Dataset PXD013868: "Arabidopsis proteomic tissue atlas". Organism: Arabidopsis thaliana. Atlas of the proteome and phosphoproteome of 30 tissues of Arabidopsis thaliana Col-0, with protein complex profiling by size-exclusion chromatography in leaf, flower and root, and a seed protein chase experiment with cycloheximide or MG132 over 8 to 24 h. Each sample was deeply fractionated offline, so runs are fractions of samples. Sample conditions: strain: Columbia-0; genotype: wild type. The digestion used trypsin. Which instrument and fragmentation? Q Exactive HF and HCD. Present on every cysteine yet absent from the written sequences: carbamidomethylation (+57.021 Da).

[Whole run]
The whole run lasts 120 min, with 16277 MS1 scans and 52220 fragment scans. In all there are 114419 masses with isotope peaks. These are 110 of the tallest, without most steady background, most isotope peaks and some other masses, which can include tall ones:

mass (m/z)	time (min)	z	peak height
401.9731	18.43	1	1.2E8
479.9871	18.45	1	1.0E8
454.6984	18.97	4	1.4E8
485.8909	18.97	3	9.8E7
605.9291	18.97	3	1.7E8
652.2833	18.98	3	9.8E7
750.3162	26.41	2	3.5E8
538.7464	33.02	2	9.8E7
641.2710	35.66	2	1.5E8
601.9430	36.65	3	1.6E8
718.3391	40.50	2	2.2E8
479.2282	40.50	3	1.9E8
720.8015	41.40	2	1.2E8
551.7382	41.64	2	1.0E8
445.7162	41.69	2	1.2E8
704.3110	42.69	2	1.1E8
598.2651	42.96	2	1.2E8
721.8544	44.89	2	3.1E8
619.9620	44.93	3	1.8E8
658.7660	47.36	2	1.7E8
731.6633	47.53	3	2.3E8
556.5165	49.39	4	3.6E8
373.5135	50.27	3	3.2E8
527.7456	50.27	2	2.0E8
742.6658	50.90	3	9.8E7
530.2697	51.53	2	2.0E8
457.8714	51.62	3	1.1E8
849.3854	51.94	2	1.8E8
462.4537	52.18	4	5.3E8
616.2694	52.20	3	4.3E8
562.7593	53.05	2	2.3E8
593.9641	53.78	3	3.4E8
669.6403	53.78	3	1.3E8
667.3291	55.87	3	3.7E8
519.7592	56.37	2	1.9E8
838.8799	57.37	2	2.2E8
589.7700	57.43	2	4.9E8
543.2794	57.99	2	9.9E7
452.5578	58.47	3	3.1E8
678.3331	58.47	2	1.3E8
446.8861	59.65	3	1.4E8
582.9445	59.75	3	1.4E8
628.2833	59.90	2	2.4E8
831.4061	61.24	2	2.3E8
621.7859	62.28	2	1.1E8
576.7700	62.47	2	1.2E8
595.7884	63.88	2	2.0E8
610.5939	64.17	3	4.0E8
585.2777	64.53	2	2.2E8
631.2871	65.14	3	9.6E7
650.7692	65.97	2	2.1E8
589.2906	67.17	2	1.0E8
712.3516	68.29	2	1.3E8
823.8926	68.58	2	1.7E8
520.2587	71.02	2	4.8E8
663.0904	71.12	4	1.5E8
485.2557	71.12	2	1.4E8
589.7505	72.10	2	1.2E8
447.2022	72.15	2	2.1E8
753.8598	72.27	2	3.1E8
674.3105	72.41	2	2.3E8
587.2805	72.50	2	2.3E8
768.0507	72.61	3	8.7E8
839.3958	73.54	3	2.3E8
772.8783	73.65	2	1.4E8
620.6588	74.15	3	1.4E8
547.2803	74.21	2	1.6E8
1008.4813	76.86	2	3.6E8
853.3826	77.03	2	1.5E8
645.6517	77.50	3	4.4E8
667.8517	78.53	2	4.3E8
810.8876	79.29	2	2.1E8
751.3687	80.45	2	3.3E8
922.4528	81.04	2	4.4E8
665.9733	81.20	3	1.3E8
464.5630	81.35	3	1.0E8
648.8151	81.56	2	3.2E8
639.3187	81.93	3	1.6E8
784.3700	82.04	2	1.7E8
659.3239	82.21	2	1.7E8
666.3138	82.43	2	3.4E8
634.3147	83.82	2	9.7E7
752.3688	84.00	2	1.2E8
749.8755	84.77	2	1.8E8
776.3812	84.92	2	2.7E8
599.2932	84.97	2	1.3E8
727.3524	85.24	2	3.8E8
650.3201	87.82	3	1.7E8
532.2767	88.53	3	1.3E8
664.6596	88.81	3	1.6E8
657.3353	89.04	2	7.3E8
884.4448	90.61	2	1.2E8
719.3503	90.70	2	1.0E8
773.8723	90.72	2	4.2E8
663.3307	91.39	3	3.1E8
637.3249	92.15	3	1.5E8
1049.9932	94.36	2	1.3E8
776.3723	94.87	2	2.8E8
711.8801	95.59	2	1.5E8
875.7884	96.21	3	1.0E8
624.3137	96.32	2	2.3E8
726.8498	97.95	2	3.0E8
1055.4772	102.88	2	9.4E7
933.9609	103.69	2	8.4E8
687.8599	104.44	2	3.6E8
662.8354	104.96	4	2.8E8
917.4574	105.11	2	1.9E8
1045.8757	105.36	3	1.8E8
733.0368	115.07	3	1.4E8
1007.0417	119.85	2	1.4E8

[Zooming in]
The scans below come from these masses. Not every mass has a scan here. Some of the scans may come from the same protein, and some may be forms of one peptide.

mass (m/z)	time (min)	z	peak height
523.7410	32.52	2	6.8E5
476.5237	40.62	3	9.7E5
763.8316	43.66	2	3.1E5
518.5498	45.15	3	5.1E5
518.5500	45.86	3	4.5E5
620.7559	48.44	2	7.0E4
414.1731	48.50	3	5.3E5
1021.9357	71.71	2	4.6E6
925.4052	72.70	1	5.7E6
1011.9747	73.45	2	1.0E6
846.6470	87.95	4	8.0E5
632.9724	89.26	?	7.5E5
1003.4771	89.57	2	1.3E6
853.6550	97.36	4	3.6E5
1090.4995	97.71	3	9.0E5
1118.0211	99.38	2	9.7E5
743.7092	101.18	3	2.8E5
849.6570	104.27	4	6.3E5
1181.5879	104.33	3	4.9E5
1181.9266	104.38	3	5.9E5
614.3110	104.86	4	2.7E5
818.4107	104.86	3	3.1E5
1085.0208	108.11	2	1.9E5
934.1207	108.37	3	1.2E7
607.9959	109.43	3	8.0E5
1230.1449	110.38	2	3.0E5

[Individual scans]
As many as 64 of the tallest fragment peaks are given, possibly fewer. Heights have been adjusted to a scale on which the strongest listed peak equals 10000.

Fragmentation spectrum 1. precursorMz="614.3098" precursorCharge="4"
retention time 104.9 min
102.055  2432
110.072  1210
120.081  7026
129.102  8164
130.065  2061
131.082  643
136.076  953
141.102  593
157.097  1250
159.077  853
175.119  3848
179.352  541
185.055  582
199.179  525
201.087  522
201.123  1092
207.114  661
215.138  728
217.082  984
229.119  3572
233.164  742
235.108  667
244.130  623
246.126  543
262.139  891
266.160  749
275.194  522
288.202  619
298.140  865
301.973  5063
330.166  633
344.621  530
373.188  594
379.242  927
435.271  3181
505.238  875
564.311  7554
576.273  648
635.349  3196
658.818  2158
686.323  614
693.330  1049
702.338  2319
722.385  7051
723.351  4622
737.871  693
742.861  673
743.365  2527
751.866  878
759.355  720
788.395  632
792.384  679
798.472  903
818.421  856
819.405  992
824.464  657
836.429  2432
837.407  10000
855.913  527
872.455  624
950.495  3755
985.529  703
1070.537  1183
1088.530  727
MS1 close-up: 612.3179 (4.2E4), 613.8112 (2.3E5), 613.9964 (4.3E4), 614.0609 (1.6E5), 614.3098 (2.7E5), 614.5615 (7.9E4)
Ions assigned:
175.119,y1 +R
288.202,y2 +L
435.271,y3 +F
564.311,y4 +E
635.349,y5 +A
722.385,y6 +S
837.407,y7 +D
950.495,y8 +L
266.160,b2 +KH
379.242,b3 +I
759.355,b6 +GYC
872.455,b7 +I
1088.530,b9 +SE
658.818,b11(2+) +LD
702.338,b12(2+) +S
751.866,b13(2+) +V
819.405,y7-H2O
693.330,b12-H2O(2+)
742.861,b13-H2O(2+)
743.365,b13-NH3(2+)
131.082,int. SA-CO
159.077,int. SA
201.087,int. AE
201.123,int. IS
217.082,int. SE
229.119,int. LD
330.166,int. ISE
102.055,immonium E
110.072,immonium H
120.081,immonium F
136.076,immonium Y
Shortlist:
* KHIGYCISELDSVLDSAEFLR with an M+2 precursor (confidence 0.50)
* KHIGYCLSELDSVLDSAEFLR with an M+2 precursor (confidence 0.50)
These differ only by I and L, which have the same mass.
From: MAK10 homologue (C24_LOCUS7557, A0A5S9WXP3)

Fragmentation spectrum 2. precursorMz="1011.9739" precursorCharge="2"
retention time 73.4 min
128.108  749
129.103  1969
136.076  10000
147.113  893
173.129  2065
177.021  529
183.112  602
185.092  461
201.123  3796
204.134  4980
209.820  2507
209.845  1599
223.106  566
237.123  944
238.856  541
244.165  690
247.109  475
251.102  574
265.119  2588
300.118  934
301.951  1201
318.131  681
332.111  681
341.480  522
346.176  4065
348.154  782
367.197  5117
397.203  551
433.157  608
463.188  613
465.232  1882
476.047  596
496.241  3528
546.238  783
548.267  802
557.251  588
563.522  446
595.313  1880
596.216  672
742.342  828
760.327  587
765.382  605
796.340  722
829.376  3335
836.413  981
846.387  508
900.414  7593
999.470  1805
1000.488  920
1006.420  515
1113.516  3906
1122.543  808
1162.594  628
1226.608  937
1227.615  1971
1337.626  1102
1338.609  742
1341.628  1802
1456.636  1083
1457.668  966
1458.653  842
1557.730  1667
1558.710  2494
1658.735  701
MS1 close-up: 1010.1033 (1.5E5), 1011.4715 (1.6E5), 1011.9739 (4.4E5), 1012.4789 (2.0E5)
Ions assigned:
147.113,y1 +K
204.134,y2 +G
367.197,y3 +Y
496.241,y4 +E
595.313,y5 +V
742.342,y6 +M[Oxidation]
829.376,y7 +S
900.414,y8 +A
999.470,y9 +V
1113.516,y10 +N
1226.608,y11 +L
1341.628,y12 +D
1456.636,y13 +D
1557.730,y14 +T
1658.735,y15 +T
201.123,b2 +VT
465.232,b4 +YT
796.340,b7 +TDD
1122.543,b10 +LNV
129.103,y1-H2O
765.382,y7-CH4SO
836.413,y8-CH4SO
183.112,b2-H2O
346.176,b3-H2O
548.267,b5-H2O
1006.420,b9-NH3
173.129,a2
237.123,int. TY-CO
247.109,int. M[Oxidation]V
265.119,int. TY
300.118,int. TTD-H2O
318.131,int. TTD
332.111,int. TDD
433.157,int. TTDD
463.188,int. SM[Oxidation]VE
136.076,immonium Y
1227.615,y11 iso1
Shortlist:
* VTYTTDDLNVASM[Oxidation]VEYGK with an M+1 precursor (confidence 0.99)
From: Purple acid phosphatase 21 (PAP21, Q9LXI4)

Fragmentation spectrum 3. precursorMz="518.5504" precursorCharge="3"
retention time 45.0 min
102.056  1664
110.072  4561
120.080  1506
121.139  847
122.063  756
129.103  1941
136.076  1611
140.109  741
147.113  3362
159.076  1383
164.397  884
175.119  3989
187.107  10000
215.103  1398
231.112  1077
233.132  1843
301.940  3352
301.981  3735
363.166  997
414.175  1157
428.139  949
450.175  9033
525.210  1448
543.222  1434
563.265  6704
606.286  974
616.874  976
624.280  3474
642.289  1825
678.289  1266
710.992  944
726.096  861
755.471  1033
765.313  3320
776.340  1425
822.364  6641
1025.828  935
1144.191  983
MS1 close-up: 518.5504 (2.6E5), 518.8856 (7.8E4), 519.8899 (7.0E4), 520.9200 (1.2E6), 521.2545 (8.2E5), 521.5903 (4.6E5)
Ions assigned:
175.119,y1 +R
450.175,y3 +CD
563.265,y4 +I
678.289,y5 +D
765.313,y6 +S
414.175,b3 +EFH
543.222,b4 +E
642.289,b5 +V
525.210,b4-H2O
624.280,b5-H2O
102.056,a1
110.072,immonium H
120.080,immonium F
Shortlist:
* EFHEVM[Oxidation]SDICDR (confidence 0.99)
From: External alternative NAD(P)H-ubiquinone oxidoreductase B3, mitochondrial (NDB3, F4JJJ3)

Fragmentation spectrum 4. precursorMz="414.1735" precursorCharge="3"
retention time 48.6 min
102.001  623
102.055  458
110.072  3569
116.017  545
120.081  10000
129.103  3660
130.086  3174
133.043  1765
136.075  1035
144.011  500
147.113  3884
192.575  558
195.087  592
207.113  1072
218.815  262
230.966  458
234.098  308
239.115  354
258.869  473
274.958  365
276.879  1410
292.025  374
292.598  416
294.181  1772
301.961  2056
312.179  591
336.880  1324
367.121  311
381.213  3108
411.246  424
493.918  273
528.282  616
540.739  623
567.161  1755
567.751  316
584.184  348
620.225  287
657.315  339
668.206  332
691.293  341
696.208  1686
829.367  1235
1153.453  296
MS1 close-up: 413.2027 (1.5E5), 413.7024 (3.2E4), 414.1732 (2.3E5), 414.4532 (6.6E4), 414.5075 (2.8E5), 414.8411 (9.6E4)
Ions assigned:
147.113,y1 +K
294.181,y2 +F
381.213,y3 +S
528.282,y4 +F
657.315,y5 +E
829.367,y7 +GD
540.739,y10(2+) +GGH
584.184,b6
292.598,b6(2+)
129.103,y1-H2O
130.086,y1-NH3
133.043,a1
195.087,int. GH
102.055,immonium E
110.072,immonium H
120.081,immonium F
Shortlist:
* CGGHGDEFSFK (confidence 0.99)
From: Purple acid phosphatase 21 (PAP21, Q9LXI4)

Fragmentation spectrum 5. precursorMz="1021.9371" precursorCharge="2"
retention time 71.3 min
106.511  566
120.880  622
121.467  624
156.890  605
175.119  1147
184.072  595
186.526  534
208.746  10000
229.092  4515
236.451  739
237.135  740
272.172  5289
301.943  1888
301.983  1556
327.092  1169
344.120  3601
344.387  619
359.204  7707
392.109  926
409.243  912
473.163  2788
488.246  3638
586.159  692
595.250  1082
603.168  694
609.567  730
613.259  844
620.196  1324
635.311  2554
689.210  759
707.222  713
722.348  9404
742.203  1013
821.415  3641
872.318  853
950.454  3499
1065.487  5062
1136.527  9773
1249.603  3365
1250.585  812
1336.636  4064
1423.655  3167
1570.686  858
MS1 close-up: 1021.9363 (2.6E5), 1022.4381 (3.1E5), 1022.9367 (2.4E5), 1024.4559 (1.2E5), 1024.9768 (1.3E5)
Ions assigned:
175.119,y1 +R
272.172,y2 +P
359.204,y3 +S
488.246,y4 +E
635.311,y5 +F
722.348,y6 +S
821.415,y7 +V
950.454,y8 +E
1065.487,y9 +D
1136.527,y10 +A
1249.603,y11 +I
1336.636,y12 +S
1423.655,y13 +S
1570.686,y14 +M[Oxidation]
229.092,b2 +NN
344.120,b3 +D
473.163,b4 +E
620.196,b5 +M[Oxidation]
707.222,b6 +S
327.092,b3-NH3
603.168,b5-NH3
689.210,b6-H2O
392.109,int. DEM[Oxidation]
Shortlist:
* NNDEM[Oxidation]SSIADEVSFESPR (confidence 0.99)
From: Purple acid phosphatase 21 (PAP21, Q9LXI4)

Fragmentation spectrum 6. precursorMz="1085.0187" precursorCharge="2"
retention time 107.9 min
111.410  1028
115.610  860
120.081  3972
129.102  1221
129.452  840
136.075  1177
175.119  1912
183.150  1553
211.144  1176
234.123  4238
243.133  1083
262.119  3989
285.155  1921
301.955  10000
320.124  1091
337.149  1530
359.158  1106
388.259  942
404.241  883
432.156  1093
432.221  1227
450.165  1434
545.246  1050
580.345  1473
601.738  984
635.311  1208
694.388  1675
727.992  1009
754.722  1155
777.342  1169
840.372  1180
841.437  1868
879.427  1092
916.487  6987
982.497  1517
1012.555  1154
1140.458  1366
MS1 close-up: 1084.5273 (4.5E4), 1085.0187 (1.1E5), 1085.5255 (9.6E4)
Ions assigned:
337.149,y3 +NFG
635.311,y6 +QGI
916.487,y9 +PLA
450.165,b4
1140.458,b10
320.124,y3-NH3
432.221,y4-H2O
432.156,b4-H2O
285.155,int. GIN
580.345,int. PLAQGI
120.081,immonium F
136.075,immonium Y
Shortlist:
* STCTINYGNELPLAQGINFG (confidence 0.90)
From: Aldehyde dehydrogenase family 7 member B4 (ALDH7B4, Q9SYG7)

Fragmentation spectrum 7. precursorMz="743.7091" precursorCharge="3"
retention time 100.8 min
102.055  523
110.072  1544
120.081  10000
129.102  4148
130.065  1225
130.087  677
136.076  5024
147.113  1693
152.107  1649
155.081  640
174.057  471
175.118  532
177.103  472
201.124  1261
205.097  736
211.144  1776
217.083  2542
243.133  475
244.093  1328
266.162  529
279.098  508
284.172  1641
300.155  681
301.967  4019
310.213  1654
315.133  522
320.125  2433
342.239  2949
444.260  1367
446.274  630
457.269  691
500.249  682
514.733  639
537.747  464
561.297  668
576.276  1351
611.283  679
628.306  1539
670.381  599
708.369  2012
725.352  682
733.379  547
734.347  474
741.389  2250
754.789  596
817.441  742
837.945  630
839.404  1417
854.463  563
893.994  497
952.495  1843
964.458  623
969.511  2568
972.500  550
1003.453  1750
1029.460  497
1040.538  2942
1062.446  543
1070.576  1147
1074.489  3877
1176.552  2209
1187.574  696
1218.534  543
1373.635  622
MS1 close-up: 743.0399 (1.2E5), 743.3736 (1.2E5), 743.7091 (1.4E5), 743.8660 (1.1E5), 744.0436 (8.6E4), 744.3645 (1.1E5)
Ions assigned:
147.113,y1 +K
284.172,y2 +H
500.249,y4 +SE
628.306,y5 +Q
741.389,y6 +L
1040.538,y9 +ADL
1003.453,b8
1074.489,b9 +A
537.747,b9(2+)
1187.574,b10 +L
1373.635,b12 +AD
129.102,y1-H2O
130.087,y1-NH3
266.162,y2-H2O
611.283,y5-NH3
217.083,int. SE
279.098,int. YD
300.155,int. DAL
102.055,immonium E
110.072,immonium H
120.081,immonium F
136.076,immonium Y
Shortlist:
* KAFNTYYDALADLLQSEHK with an M+2 precursor (confidence 0.99)
From: Regulator of nonsense transcripts UPF2 (UPF2, F4IUX6)

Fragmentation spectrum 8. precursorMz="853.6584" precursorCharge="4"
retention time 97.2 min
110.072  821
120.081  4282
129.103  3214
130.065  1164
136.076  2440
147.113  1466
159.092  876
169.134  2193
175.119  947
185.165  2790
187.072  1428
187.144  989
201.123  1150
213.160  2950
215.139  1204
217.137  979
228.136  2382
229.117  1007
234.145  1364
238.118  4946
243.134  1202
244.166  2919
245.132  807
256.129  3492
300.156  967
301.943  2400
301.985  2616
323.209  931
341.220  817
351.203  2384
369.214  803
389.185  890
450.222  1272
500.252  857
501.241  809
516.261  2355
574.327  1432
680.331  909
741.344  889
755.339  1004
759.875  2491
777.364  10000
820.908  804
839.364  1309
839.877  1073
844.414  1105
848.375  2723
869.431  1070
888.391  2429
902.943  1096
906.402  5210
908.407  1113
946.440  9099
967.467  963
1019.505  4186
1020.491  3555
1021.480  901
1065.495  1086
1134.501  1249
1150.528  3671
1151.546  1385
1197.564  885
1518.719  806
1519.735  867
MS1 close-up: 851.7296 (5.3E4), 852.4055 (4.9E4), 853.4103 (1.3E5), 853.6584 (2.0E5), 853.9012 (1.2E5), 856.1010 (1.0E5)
Ions assigned:
147.113,y1 +K
234.145,y2 +S
450.222,y4 +SE
777.364,y7 +PTE
389.185,y7(2+)
906.402,y8 +E
1019.505,y9 +I
1150.528,y10 +M
1518.719,y14
759.875,y14(2+)
201.123,b3(2+) +RLM
516.261,b4 +D
1020.491,b8
755.339,b13(2+)
848.375,b14(2+) +W
946.440,b16(2+) +PV
129.103,y1-H2O
888.391,y8-H2O
501.241,y9-H2O(2+)
839.364,b14-H2O(2+)
839.877,b14-NH3(2+)
1065.495,b19-NH3(2+)
187.144,int. TL-CO
215.139,int. TL
217.137,int. LM-CO
238.118,int. GPT-H2O
243.134,int. IE
245.132,int. LM
256.129,int. GPT
351.203,int. PVPG
369.214,int. PGTL
500.252,int. PGTLM
110.072,immonium H
120.081,immonium F
136.076,immonium Y
159.092,immonium W
1519.735,y14 iso1
Shortlist:
* RLMDYGFHGPTM[Oxidation]SWPVPGTLMIEPTESESK with an M+2 precursor (confidence 0.85)
From: Glycine dehydrogenase (decarboxylating) 1, mitochondrial (GLDP1, Q94B78) (or a close relative)

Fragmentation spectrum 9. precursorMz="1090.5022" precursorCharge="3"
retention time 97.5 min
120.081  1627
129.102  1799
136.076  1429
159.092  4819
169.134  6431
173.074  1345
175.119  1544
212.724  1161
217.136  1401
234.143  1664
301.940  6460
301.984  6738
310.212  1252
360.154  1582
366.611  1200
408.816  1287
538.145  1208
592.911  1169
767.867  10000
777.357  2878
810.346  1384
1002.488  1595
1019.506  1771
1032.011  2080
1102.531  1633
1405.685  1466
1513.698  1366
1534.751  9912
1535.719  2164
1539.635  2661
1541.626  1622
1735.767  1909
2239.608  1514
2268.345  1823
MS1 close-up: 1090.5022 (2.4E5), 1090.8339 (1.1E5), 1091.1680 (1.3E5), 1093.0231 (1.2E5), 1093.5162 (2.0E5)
Ions assigned:
234.143,y2 +SK
777.357,y7
1019.506,y9 +IE
1534.751,y14
767.867,y14(2+)
1002.488,y18(2+)
360.154,b3 +LMD
1539.635,b13
1735.767,b15 +PV
129.102,y1-H2O
1102.531,y10-CH4SO
217.136,a2
120.081,immonium F
136.076,immonium Y
159.092,immonium W
Shortlist:
* LMDYGFHGPTM[Oxidation]SWPVPGTLM[Oxidation]IEPTESESK (confidence 0.80)
* LM[Oxidation]DYGFHGPTMSWPVPGTLM[Oxidation]IEPTESESK (confidence 0.05)
Too few site-determining ions to place the modification firmly.
From: Glycine dehydrogenase (decarboxylating) 1, mitochondrial (GLDP1, Q94B78) (or a close relative)

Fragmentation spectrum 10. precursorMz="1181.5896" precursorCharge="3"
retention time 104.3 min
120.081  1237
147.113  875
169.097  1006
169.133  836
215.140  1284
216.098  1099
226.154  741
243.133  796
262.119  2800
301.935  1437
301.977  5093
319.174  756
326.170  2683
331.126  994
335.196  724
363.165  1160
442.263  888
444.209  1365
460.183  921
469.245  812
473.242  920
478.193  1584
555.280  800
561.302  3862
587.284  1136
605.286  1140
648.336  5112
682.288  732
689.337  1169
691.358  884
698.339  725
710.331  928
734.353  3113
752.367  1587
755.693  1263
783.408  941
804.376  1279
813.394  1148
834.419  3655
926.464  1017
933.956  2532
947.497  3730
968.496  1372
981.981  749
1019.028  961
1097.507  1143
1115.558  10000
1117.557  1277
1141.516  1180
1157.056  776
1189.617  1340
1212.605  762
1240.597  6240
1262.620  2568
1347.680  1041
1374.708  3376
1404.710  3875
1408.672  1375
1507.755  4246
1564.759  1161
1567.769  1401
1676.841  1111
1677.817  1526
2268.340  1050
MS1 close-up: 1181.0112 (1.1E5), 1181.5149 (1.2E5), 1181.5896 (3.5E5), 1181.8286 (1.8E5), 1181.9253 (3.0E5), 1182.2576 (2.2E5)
Ions assigned:
147.113,y1 +K
561.302,y5
648.336,y6 +S
834.419,y7 +W
947.497,y8 +I
1189.617,y10 +EI
1347.680,y12 +GT
1404.710,y13 +G
1567.769,y14 +Y
216.098,b2 +TN
331.126,b3 +D
444.209,b4 +I
1141.516,b10
1240.597,b11 +V
1408.672,b13 +PA
1507.755,b14 +V
1564.759,b15 +G
226.154,y2-H2O
1212.605,a11
120.081,immonium F
Shortlist:
* TNDIIFANHDVPAVGPVNTYGGTEIIWSPYGPK (confidence 0.99)
From: Cytochrome P450 (AN1_LOCUS24677, A0A654G845)

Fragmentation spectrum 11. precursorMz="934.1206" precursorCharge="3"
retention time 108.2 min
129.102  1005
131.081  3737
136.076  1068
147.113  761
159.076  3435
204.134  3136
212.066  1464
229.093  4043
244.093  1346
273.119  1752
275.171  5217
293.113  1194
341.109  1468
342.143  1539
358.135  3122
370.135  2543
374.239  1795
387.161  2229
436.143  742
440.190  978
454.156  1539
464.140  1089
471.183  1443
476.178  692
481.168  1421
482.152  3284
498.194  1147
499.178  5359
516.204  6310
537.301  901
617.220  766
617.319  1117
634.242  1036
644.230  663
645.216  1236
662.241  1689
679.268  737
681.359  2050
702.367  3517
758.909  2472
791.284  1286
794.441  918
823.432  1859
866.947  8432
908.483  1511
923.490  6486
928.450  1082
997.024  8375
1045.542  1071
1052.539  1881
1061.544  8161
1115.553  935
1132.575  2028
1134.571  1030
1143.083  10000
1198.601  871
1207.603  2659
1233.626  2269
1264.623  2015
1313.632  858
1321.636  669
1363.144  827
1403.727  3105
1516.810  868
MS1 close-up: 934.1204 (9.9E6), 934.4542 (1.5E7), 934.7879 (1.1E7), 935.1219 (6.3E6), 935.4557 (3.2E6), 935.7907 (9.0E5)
Ions assigned:
147.113,y1 +K
204.134,y2 +G
275.171,y3 +A
374.239,y4 +V
537.301,y5 +Y
681.359,y7 +GS
794.441,y8 +L
908.483,y9 +N
1045.542,y10 +H
1132.575,y11 +S
1233.626,y12 +T
617.319,y12(2+)
1403.727,y14 +GL
702.367,y14(2+)
1516.810,y15 +I
758.909,y15(2+)
823.432,y16(2+) +E
866.947,y17(2+) +S
923.490,y18(2+) +L
997.024,y19(2+) +F
1061.544,y20(2+) +E
1143.083,y21(2+) +Y
1207.603,y22(2+) +E
1264.623,y23(2+) +N
1321.636,y24(2+) +N
159.076,b2 +SA
273.119,b3 +N
387.161,b4 +N
516.204,b5 +E
679.268,b6 +Y
129.102,y1-H2O
1115.553,y11-NH3
1052.539,y20-H2O(2+)
1134.571,y21-NH3(2+)
1198.601,y22-H2O(2+)
370.135,b4-NH3
498.194,b5-H2O
499.178,b5-NH3
662.241,b6-NH3
791.284,b7-NH3
131.081,a2
928.450,precursor-NH3(3+)
229.093,int. NN
244.093,int. NE
293.113,int. EY
358.135,int. NNE
440.190,int. TSHN
136.076,immonium Y
Shortlist:
* SANNEYEFLSEIGLTSHNLGSYVAGK (confidence 0.99)
From: Aldehyde dehydrogenase family 7 member B4 (ALDH7B4, Q9SYG7)

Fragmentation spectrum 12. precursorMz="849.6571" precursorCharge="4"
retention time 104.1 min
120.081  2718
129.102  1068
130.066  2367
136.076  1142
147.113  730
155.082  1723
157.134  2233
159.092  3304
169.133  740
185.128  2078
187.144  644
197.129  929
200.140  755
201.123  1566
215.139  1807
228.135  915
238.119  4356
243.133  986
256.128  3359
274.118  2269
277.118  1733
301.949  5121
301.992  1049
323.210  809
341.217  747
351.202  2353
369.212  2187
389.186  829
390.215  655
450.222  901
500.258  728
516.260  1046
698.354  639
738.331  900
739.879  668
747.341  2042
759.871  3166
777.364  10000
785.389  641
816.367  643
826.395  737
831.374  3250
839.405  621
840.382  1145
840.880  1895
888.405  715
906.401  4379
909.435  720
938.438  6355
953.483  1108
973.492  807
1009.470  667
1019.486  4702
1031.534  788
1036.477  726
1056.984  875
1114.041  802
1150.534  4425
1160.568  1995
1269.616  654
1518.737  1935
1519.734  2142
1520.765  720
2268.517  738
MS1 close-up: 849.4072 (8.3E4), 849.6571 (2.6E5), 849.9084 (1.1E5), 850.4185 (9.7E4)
Ions assigned:
147.113,y1 +K
450.222,y4 +SES
777.364,y7 +PTE
389.186,y7(2+)
906.401,y8 +E
1019.486,y9 +I
1150.534,y10 +M
1518.737,y14
759.871,y14(2+)
201.123,b3(2+) +RLM
516.260,b4 +D
747.341,b13(2+)
840.382,b14(2+) +W
938.438,b16(2+) +PV
129.102,y1-H2O
888.405,y8-H2O
738.331,b13-H2O(2+)
831.374,b14-H2O(2+)
1056.984,b19-H2O(2+)
1114.041,b20-NH3(2+)
155.082,int. GP
169.133,int. PV-CO
187.144,int. TL-CO
197.129,int. PV
215.139,int. TL
238.119,int. GPT-H2O
243.133,int. IE
256.128,int. GPT
274.118,int. SW
351.202,int. PVPG
369.212,int. PGTL
500.258,int. PGTLM
120.081,immonium F
136.076,immonium Y
159.092,immonium W
840.880,b14(2+) iso1
1519.734,y14 iso1
Shortlist:
* RLMDYGFHGPTMSWPVPGTLMIEPTESESK with an M+2 precursor (confidence 0.90)
From: Glycine dehydrogenase (decarboxylating) 1, mitochondrial (GLDP1, Q94B78) (or a close relative)

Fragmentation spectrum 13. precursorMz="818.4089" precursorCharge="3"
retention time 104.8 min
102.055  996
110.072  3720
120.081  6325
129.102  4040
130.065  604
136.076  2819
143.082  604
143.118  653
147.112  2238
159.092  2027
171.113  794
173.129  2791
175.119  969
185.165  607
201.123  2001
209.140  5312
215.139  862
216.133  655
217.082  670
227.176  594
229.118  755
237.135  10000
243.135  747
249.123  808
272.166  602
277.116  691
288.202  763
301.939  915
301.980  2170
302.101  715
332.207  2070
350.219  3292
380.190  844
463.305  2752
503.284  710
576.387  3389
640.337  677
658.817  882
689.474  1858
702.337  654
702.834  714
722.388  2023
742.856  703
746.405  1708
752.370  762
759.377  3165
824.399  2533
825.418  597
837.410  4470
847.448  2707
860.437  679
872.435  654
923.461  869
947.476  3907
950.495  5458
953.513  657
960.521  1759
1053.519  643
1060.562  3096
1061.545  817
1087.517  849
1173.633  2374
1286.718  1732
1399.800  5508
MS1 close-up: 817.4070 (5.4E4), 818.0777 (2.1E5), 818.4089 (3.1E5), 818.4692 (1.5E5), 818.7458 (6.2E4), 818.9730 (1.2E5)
Ions assigned:
175.119,y1 +R
288.202,y2 +L
722.388,y6
837.410,y7 +D
950.495,y8 +L
847.448,y15(2+)
380.190,b6(2+)
872.435,b7 +I
658.817,b11(2+)
702.337,b12(2+) +S
742.856,b13-H2O(2+)
102.055,immonium E
110.072,immonium H
120.081,immonium F
136.076,immonium Y
702.834,b12(2+) iso1
Shortlist:
* KHIGYCISELDSVLDSAEFLR with an M+1 precursor (confidence 0.45)
* KHIGYCLSELDSVLDSAEFLR with an M+1 precursor (confidence 0.45)
These differ only by I and L, which have the same mass.
From: MAK10 homologue (C24_LOCUS7557, A0A5S9WXP3)

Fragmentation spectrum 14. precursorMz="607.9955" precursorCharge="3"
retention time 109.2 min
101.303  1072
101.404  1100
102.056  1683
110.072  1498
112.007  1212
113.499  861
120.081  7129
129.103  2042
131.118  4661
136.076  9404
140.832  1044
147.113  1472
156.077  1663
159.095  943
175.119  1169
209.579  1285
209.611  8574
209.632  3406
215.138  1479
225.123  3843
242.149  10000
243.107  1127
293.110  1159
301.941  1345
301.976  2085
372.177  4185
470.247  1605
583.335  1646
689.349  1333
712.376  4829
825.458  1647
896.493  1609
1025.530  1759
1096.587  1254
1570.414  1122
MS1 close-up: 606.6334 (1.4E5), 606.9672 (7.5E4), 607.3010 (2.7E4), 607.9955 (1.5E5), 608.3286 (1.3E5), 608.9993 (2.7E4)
Ions assigned:
175.119,y1 +R
470.247,y4 +TGH
583.335,y5 +L
712.376,y6 +E
825.458,y7 +L
896.493,y8 +A
1025.530,y9 +E
1096.587,y10 +A
242.149,b2 +LQ
225.123,b2-NH3
372.177,int. IEE
102.056,immonium E
110.072,immonium H
Shortlist:
* LQIEEIAEALELTGHR (confidence 0.99)
From: UDP-glycosyltransferase 71C3 (UGT71C3, Q9LML7)

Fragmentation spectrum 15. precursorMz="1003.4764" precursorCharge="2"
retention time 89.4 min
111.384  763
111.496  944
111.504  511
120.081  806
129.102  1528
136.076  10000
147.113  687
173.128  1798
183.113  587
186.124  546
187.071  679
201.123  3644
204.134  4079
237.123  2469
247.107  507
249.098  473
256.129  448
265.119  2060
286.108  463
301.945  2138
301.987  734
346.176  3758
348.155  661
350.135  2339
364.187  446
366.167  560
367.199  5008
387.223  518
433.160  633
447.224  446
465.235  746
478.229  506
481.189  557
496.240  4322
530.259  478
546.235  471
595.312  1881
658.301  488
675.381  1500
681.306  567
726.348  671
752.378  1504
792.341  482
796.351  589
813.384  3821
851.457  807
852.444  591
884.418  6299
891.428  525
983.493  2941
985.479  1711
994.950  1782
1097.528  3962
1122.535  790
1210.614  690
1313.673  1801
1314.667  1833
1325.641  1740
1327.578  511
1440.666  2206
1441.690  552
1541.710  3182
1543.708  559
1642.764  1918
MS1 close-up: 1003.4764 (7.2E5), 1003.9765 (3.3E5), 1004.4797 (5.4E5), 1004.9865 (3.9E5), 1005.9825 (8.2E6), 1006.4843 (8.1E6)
Ions assigned:
147.113,y1 +K
204.134,y2 +G
367.199,y3 +Y
496.240,y4 +E
595.312,y5 +V
726.348,y6 +M
813.384,y7 +S
884.418,y8 +A
983.493,y9 +V
1097.528,y10 +N
1210.614,y11 +L
1325.641,y12 +D
1440.666,y13 +D
1541.710,y14 +T
1642.764,y15 +T
201.123,b2 +VT
364.187,b3 +Y
465.235,b4 +T
681.306,b6 +TD
1122.535,b10
129.102,y1-H2O
186.124,y2-H2O
478.229,y4-H2O
183.113,b2-H2O
346.176,b3-H2O
447.224,b4-H2O
173.128,a2
994.950,precursor-NH3(2+)
237.123,int. TY-CO
247.107,int. TY-H2O
265.119,int. TY
348.155,int. TYT-H2O
350.135,int. EYG
366.167,int. TYT
433.160,int. TTDD
136.076,immonium Y
Shortlist:
* VTYTTDDLNVASMVEYGK (confidence 0.99)
From: Purple acid phosphatase 21 (PAP21, Q9LXI4)

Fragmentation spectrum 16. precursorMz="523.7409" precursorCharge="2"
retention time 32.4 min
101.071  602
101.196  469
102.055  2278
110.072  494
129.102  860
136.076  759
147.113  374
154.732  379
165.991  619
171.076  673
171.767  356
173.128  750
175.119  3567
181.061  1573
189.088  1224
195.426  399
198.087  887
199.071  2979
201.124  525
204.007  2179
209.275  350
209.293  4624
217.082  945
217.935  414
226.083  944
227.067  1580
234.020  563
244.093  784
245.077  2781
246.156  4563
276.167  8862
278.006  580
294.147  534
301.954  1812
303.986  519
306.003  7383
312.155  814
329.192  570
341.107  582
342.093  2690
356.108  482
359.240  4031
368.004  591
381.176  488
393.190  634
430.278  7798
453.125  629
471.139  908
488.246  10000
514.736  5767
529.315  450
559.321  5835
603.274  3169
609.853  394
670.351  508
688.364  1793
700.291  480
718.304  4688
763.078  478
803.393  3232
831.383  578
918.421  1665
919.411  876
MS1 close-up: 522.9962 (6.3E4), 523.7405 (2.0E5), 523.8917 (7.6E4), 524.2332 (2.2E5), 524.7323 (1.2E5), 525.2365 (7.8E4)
Ions assigned:
175.119,y1 +R
246.156,y2 +A
359.240,y3 +L
430.278,y4 +A
559.321,y5 +E
688.364,y6 +E
803.393,y7 +D
918.421,y8 +D
244.093,b2 +QD
670.351,y6-H2O
393.190,y7-H2O(2+)
226.083,b2-H2O
227.067,b2-NH3
341.107,b3-H2O
342.093,b3-NH3
471.139,b4-NH3
101.071,a1
514.736,precursor-H2O(2+)
102.055,immonium E
Shortlist:
* QDDEEALAR (confidence 0.99)
From: Regulator of nonsense transcripts UPF2 (UPF2, F4IUX6)
Probable co-eluting peptide: ESLDDPDTR [z=2] - b2 217.082, y2 276.167, y4 488.246, y5 603.274, y6 718.304, y7 831.383

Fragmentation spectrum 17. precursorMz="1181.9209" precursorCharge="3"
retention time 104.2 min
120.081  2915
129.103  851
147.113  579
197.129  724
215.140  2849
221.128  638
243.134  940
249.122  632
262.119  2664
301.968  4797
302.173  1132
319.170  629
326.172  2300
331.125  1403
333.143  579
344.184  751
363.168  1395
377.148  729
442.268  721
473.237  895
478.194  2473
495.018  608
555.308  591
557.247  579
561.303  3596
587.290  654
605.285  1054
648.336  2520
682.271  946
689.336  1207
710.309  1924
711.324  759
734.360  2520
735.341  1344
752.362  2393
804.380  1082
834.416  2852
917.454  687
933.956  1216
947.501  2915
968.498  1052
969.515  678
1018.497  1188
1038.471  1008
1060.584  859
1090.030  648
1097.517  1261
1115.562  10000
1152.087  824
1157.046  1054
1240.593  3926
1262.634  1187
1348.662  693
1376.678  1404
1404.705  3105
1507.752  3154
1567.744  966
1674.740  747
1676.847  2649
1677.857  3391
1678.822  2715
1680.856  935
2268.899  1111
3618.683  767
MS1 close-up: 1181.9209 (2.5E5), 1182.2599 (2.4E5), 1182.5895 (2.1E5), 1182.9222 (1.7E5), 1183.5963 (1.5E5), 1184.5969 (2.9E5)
Ions assigned:
147.113,y1 +K
561.303,y5
648.336,y6 +S
834.416,y7 +W
947.501,y8 +I
1060.584,y9 +I
1404.705,y13
1018.497,y19(2+)
1152.087,y22(2+) +PAV
331.125,b3 +TND
1240.593,b11
1507.752,b14 +PAV
129.103,y1-H2O
1090.030,b21-NH3(2+)
326.172,int. TEI-H2O
344.184,int. TEI
120.081,immonium F
Shortlist:
* TNDIIFANHDVPAVGPVNTYGGTEIIWSPYGPK with an M+1 precursor (confidence 0.80)
* TNDIIFANHDVPAVGPVN[Deamidated]TYGGTEIIWSPYGPK (confidence 0.05)
Deamidation and a 13C precursor both add about 1 Da.
From: Cytochrome P450 (AN1_LOCUS24677, A0A654G845)

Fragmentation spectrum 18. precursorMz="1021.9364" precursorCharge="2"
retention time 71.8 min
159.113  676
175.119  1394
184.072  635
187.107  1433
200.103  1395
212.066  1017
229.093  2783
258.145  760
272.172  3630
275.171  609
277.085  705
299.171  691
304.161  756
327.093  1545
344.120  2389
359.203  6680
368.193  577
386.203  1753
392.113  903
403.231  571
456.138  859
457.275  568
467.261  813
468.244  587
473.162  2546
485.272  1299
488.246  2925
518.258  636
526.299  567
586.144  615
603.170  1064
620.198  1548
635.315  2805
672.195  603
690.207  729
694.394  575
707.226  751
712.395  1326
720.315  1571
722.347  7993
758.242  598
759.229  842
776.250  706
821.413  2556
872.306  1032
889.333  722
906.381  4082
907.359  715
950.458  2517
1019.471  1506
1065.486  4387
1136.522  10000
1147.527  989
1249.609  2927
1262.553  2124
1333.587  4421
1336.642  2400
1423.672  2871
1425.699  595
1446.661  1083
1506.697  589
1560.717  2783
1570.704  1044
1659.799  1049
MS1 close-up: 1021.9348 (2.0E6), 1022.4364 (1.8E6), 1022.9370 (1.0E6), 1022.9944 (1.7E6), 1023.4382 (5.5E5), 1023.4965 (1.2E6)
Same precursor as scan 5. The peaks in common include that scan's y7, y8, y9, y10, y11, y12, y13 and y14.
Ions assigned:
175.119,y1 +R
272.172,y2 +P
359.203,y3 +S
488.246,y4 +E
635.315,y5 +F
722.347,y6 +S
821.413,y7 +V
950.458,y8 +E
1065.486,y9 +D
1136.522,y10 +A
1249.609,y11 +I
1336.642,y12 +S
1423.672,y13 +S
1570.704,y14 +M[Oxidation]
229.093,b2 +NN
344.120,b3 +D
473.162,b4 +E
620.198,b5 +M[Oxidation]
707.226,b6 +S
212.066,b2-NH3
327.093,b3-NH3
456.138,b4-NH3
603.170,b5-NH3
690.207,b6-NH3
776.250,b7-H2O
889.333,b8-H2O
159.113,int. VS-CO
187.107,int. VS
277.085,int. EM[Oxidation]
392.113,int. DEM[Oxidation]
Shortlist:
* NNDEM[Oxidation]SSIADEVSFESPR (confidence 0.99)
From: Purple acid phosphatase 21 (PAP21, Q9LXI4)

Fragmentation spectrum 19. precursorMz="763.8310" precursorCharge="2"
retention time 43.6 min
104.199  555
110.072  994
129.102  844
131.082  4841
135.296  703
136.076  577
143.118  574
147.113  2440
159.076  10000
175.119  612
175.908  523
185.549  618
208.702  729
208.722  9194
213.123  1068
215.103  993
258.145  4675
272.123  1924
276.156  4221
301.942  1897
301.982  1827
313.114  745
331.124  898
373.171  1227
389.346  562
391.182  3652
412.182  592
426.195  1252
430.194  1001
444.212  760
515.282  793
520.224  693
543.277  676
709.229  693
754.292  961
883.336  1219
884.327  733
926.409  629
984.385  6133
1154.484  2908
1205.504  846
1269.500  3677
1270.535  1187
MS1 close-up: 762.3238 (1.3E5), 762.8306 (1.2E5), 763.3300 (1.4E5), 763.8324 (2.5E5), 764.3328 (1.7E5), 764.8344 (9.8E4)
Ions assigned:
147.113,y1 +K
276.156,y2 +E
391.182,y3 +N[Deamidated]
520.224,y4 +E
754.292,y6 +M[Oxidation]S
883.336,y7 +E
984.385,y8 +T
1154.484,y10 +GL
159.076,b2 +SA
258.145,b3 +V
373.171,b4 +D
430.194,b5 +G
543.277,b6 +L
129.102,y1-H2O
412.182,b5-H2O
131.082,a2
515.282,a6
215.103,int. VD
272.123,int. VDG
Shortlist:
* SAVDGLTEM[Oxidation]SEN[Deamidated]EK (confidence 0.99)
From: UTP--glucose-1-phosphate uridylyltransferase 1 (UGP1, P57751)

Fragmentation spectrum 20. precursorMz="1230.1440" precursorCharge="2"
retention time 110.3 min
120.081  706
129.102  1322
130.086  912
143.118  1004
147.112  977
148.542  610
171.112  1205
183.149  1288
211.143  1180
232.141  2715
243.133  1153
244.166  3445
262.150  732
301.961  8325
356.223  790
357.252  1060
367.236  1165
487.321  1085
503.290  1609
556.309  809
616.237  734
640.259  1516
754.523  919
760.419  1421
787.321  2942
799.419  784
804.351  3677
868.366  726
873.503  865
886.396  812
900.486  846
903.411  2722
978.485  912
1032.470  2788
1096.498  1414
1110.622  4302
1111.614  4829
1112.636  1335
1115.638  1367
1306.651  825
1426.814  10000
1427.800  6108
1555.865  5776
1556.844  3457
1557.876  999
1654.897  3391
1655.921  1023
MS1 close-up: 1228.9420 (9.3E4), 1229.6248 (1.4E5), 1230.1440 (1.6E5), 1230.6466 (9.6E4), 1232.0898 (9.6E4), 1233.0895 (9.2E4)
Ions assigned:
147.112,y1 +K
487.321,y5
760.419,y8 +SAD
873.503,y9 +I
1115.638,y11 +IE
1426.814,y14 +PTI
1555.865,y15 +E
1654.897,y16 +V
171.112,b2 +AV
804.351,b8
903.411,b9 +V
1032.470,b10 +E
129.102,y1-H2O
130.086,y1-NH3
640.259,b7-NH3
787.321,b8-NH3
886.396,b9-NH3
143.118,a2
243.133,int. IE
120.081,immonium F
Shortlist:
* AVEGEGNFVEPTIIEISADAAVVK with an M+1 precursor (confidence 0.90)
From: Aldehyde dehydrogenase family 7 member B4 (ALDH7B4, Q9SYG7)

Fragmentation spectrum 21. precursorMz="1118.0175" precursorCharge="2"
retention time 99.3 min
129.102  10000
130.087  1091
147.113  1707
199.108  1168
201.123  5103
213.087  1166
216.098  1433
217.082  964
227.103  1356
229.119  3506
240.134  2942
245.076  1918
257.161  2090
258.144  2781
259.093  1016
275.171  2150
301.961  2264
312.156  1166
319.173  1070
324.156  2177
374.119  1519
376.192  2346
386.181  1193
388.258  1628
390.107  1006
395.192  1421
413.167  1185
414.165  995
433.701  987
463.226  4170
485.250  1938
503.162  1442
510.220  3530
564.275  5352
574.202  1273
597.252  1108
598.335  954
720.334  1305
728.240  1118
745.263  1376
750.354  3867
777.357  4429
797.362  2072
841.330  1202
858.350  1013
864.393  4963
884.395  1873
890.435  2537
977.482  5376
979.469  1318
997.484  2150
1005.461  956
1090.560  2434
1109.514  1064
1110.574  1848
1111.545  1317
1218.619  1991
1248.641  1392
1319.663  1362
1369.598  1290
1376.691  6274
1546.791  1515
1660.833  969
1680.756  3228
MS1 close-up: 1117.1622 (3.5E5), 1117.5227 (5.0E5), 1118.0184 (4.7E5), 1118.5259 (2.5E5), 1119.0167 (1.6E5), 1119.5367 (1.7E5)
Ions assigned:
319.173,y3 +GSR
376.192,y4 +G
463.226,y5 +S
564.275,y6 +T
750.354,y7 +W
864.393,y8 +N
977.482,y9 +L
1090.560,y10 +I
1218.619,y11 +Q
1319.663,y12 +T
1376.691,y13 +G
1546.791,y15 +GL
1660.833,y16 +N
245.076,b2 +DE
374.119,b3 +E
503.162,b4 +E
574.202,b5 +A
745.263,b7 +NG
858.350,b8 +L
728.240,b7-NH3
841.330,b8-NH3
217.082,a2
Shortlist:
* DEEEANGLGTQILNWTSGGSR with an M+1 precursor (confidence 0.99)
From: Regulator of nonsense transcripts UPF2 (UPF2, F4IUX6)

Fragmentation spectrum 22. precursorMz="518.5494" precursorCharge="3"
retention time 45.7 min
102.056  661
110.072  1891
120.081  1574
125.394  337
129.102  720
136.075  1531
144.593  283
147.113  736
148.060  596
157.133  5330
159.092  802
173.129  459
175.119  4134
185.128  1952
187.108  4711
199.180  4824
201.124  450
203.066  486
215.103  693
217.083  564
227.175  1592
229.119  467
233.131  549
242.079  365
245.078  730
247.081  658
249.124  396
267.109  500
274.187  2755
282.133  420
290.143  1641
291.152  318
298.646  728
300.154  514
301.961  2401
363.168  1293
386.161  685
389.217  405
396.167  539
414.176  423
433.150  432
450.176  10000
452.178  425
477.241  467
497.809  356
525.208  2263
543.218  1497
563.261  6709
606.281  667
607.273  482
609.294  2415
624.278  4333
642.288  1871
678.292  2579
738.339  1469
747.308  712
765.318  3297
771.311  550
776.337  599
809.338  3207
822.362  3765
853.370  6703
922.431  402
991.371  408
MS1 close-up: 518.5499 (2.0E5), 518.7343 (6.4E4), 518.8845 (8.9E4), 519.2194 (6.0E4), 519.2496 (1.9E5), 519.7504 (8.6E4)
Same precursor as scan 3. The peaks in common include that scan's b3, b4, b5, y1, y3, y4, y5 and y6.
Ions assigned:
175.119,y1 +R
290.143,y2 +D
450.176,y3 +C
563.261,y4 +I
282.133,y4(2+)
678.292,y5 +D
765.318,y6 +S
414.176,b3 +EFH
543.218,b4 +E
642.288,b5 +V
991.371,b8 +M[Oxidation]SD
433.150,y3-NH3
747.308,y6-H2O
396.167,b3-H2O
525.208,b4-H2O
624.278,b5-H2O
771.311,b6-H2O
386.161,b6-H2O(2+)
102.056,a1
249.124,a2
201.124,int. EV-CO
203.066,int. SD
229.119,int. EV
267.109,int. HE
110.072,immonium H
120.081,immonium F
Shortlist:
* EFHEVM[Oxidation]SDICDR (confidence 0.99)
From: External alternative NAD(P)H-ubiquinone oxidoreductase B3, mitochondrial (NDB3, F4JJJ3)
Probable co-eluting peptide: ALDEGYDVR [z=2] - b2 185.128, y2 274.187, b3 300.154, y5 609.294, y6 738.339, y7 853.370

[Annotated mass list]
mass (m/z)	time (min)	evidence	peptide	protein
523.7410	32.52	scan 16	QDDEEALAR	UPF2
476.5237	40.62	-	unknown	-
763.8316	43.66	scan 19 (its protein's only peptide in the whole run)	SAVDGLTEM[Oxidation]SEN[Deamidated]EK	UGP1 (rests on one peptide)
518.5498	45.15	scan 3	EFHEVM[Oxidation]SDICDR	NDB3
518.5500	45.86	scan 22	EFHEVM[Oxidation]SDICDR	NDB3
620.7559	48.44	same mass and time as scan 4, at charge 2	CGGHGDEFSFK	PAP21
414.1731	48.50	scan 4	CGGHGDEFSFK	PAP21
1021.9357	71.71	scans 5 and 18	NNDEM[Oxidation]SSIADEVSFESPR	PAP21
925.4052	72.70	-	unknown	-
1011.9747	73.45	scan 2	VTYTTDDLNVASM[Oxidation]VEYGK with an M+1 precursor	PAP21
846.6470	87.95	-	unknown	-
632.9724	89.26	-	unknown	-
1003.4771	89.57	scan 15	VTYTTDDLNVASMVEYGK	PAP21
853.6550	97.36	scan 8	RLMDYGFHGPTM[Oxidation]SWPVPGTLMIEPTESESK with an M+2 precursor	GLDP1 (or a close relative)
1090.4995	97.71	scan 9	LMDYGFHGPTM[Oxidation]SWPVPGTLM[Oxidation]IEPTESESK (site uncertain)	GLDP1 (or a close relative)
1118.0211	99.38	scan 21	DEEEANGLGTQILNWTSGGSR with an M+1 precursor	UPF2
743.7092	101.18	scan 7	KAFNTYYDALADLLQSEHK with an M+2 precursor	UPF2
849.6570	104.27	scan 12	RLMDYGFHGPTMSWPVPGTLMIEPTESESK with an M+2 precursor	GLDP1 (or a close relative)
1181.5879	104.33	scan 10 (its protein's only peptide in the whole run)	TNDIIFANHDVPAVGPVNTYGGTEIIWSPYGPK	Cytochrome P450 (A0A654G845) (rests on one peptide)
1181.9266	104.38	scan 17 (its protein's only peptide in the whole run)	TNDIIFANHDVPAVGPVNTYGGTEIIWSPYGPK with an M+1 precursor (uncertain)	Cytochrome P450 (A0A654G845) (rests on one peptide)
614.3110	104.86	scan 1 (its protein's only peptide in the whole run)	KHIGYCISELDSVLDSAEFLR with an M+2 precursor (I or L uncertain)	MAK10 homologue (A0A5S9WXP3) (rests on one peptide)
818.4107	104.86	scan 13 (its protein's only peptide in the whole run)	KHIGYCISELDSVLDSAEFLR with an M+1 precursor (I or L uncertain)	MAK10 homologue (A0A5S9WXP3) (rests on one peptide)
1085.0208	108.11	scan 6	STCTINYGNELPLAQGINFG	ALDH7B4
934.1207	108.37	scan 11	SANNEYEFLSEIGLTSHNLGSYVAGK	ALDH7B4
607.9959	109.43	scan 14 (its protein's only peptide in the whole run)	LQIEEIAEALELTGHR	UGT71C3 (rests on one peptide)
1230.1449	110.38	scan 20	AVEGEGNFVEPTIIEISADAAVVK with an M+1 precursor	ALDH7B4

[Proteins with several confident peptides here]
- Scans 2, 4, 5, 15 and 18: 3 peptides of Purple acid phosphatase 21 (PAP21, Q9LXI4). These scans cover residues 66-83, 127-137 and 406-423 of its 437 residues.
- Scans 6, 11 and 20: 3 peptides of Aldehyde dehydrogenase family 7 member B4 (ALDH7B4, Q9SYG7). These scans cover residues 3-28, 371-394 and 489-508 of its 508 residues.
- Scans 7, 16 and 21: 3 peptides of Regulator of nonsense transcripts UPF2 (UPF2, F4IUX6). These scans cover residues 13-21, 243-261 and 1127-1147 of its 1181 residues.
- Scans 8, 9 and 12: 2 peptides of Glycine dehydrogenase (decarboxylating) 1, mitochondrial (GLDP1, Q94B78). These scans cover residues 907-936 of its 1037 residues. Each could also come from a close relative.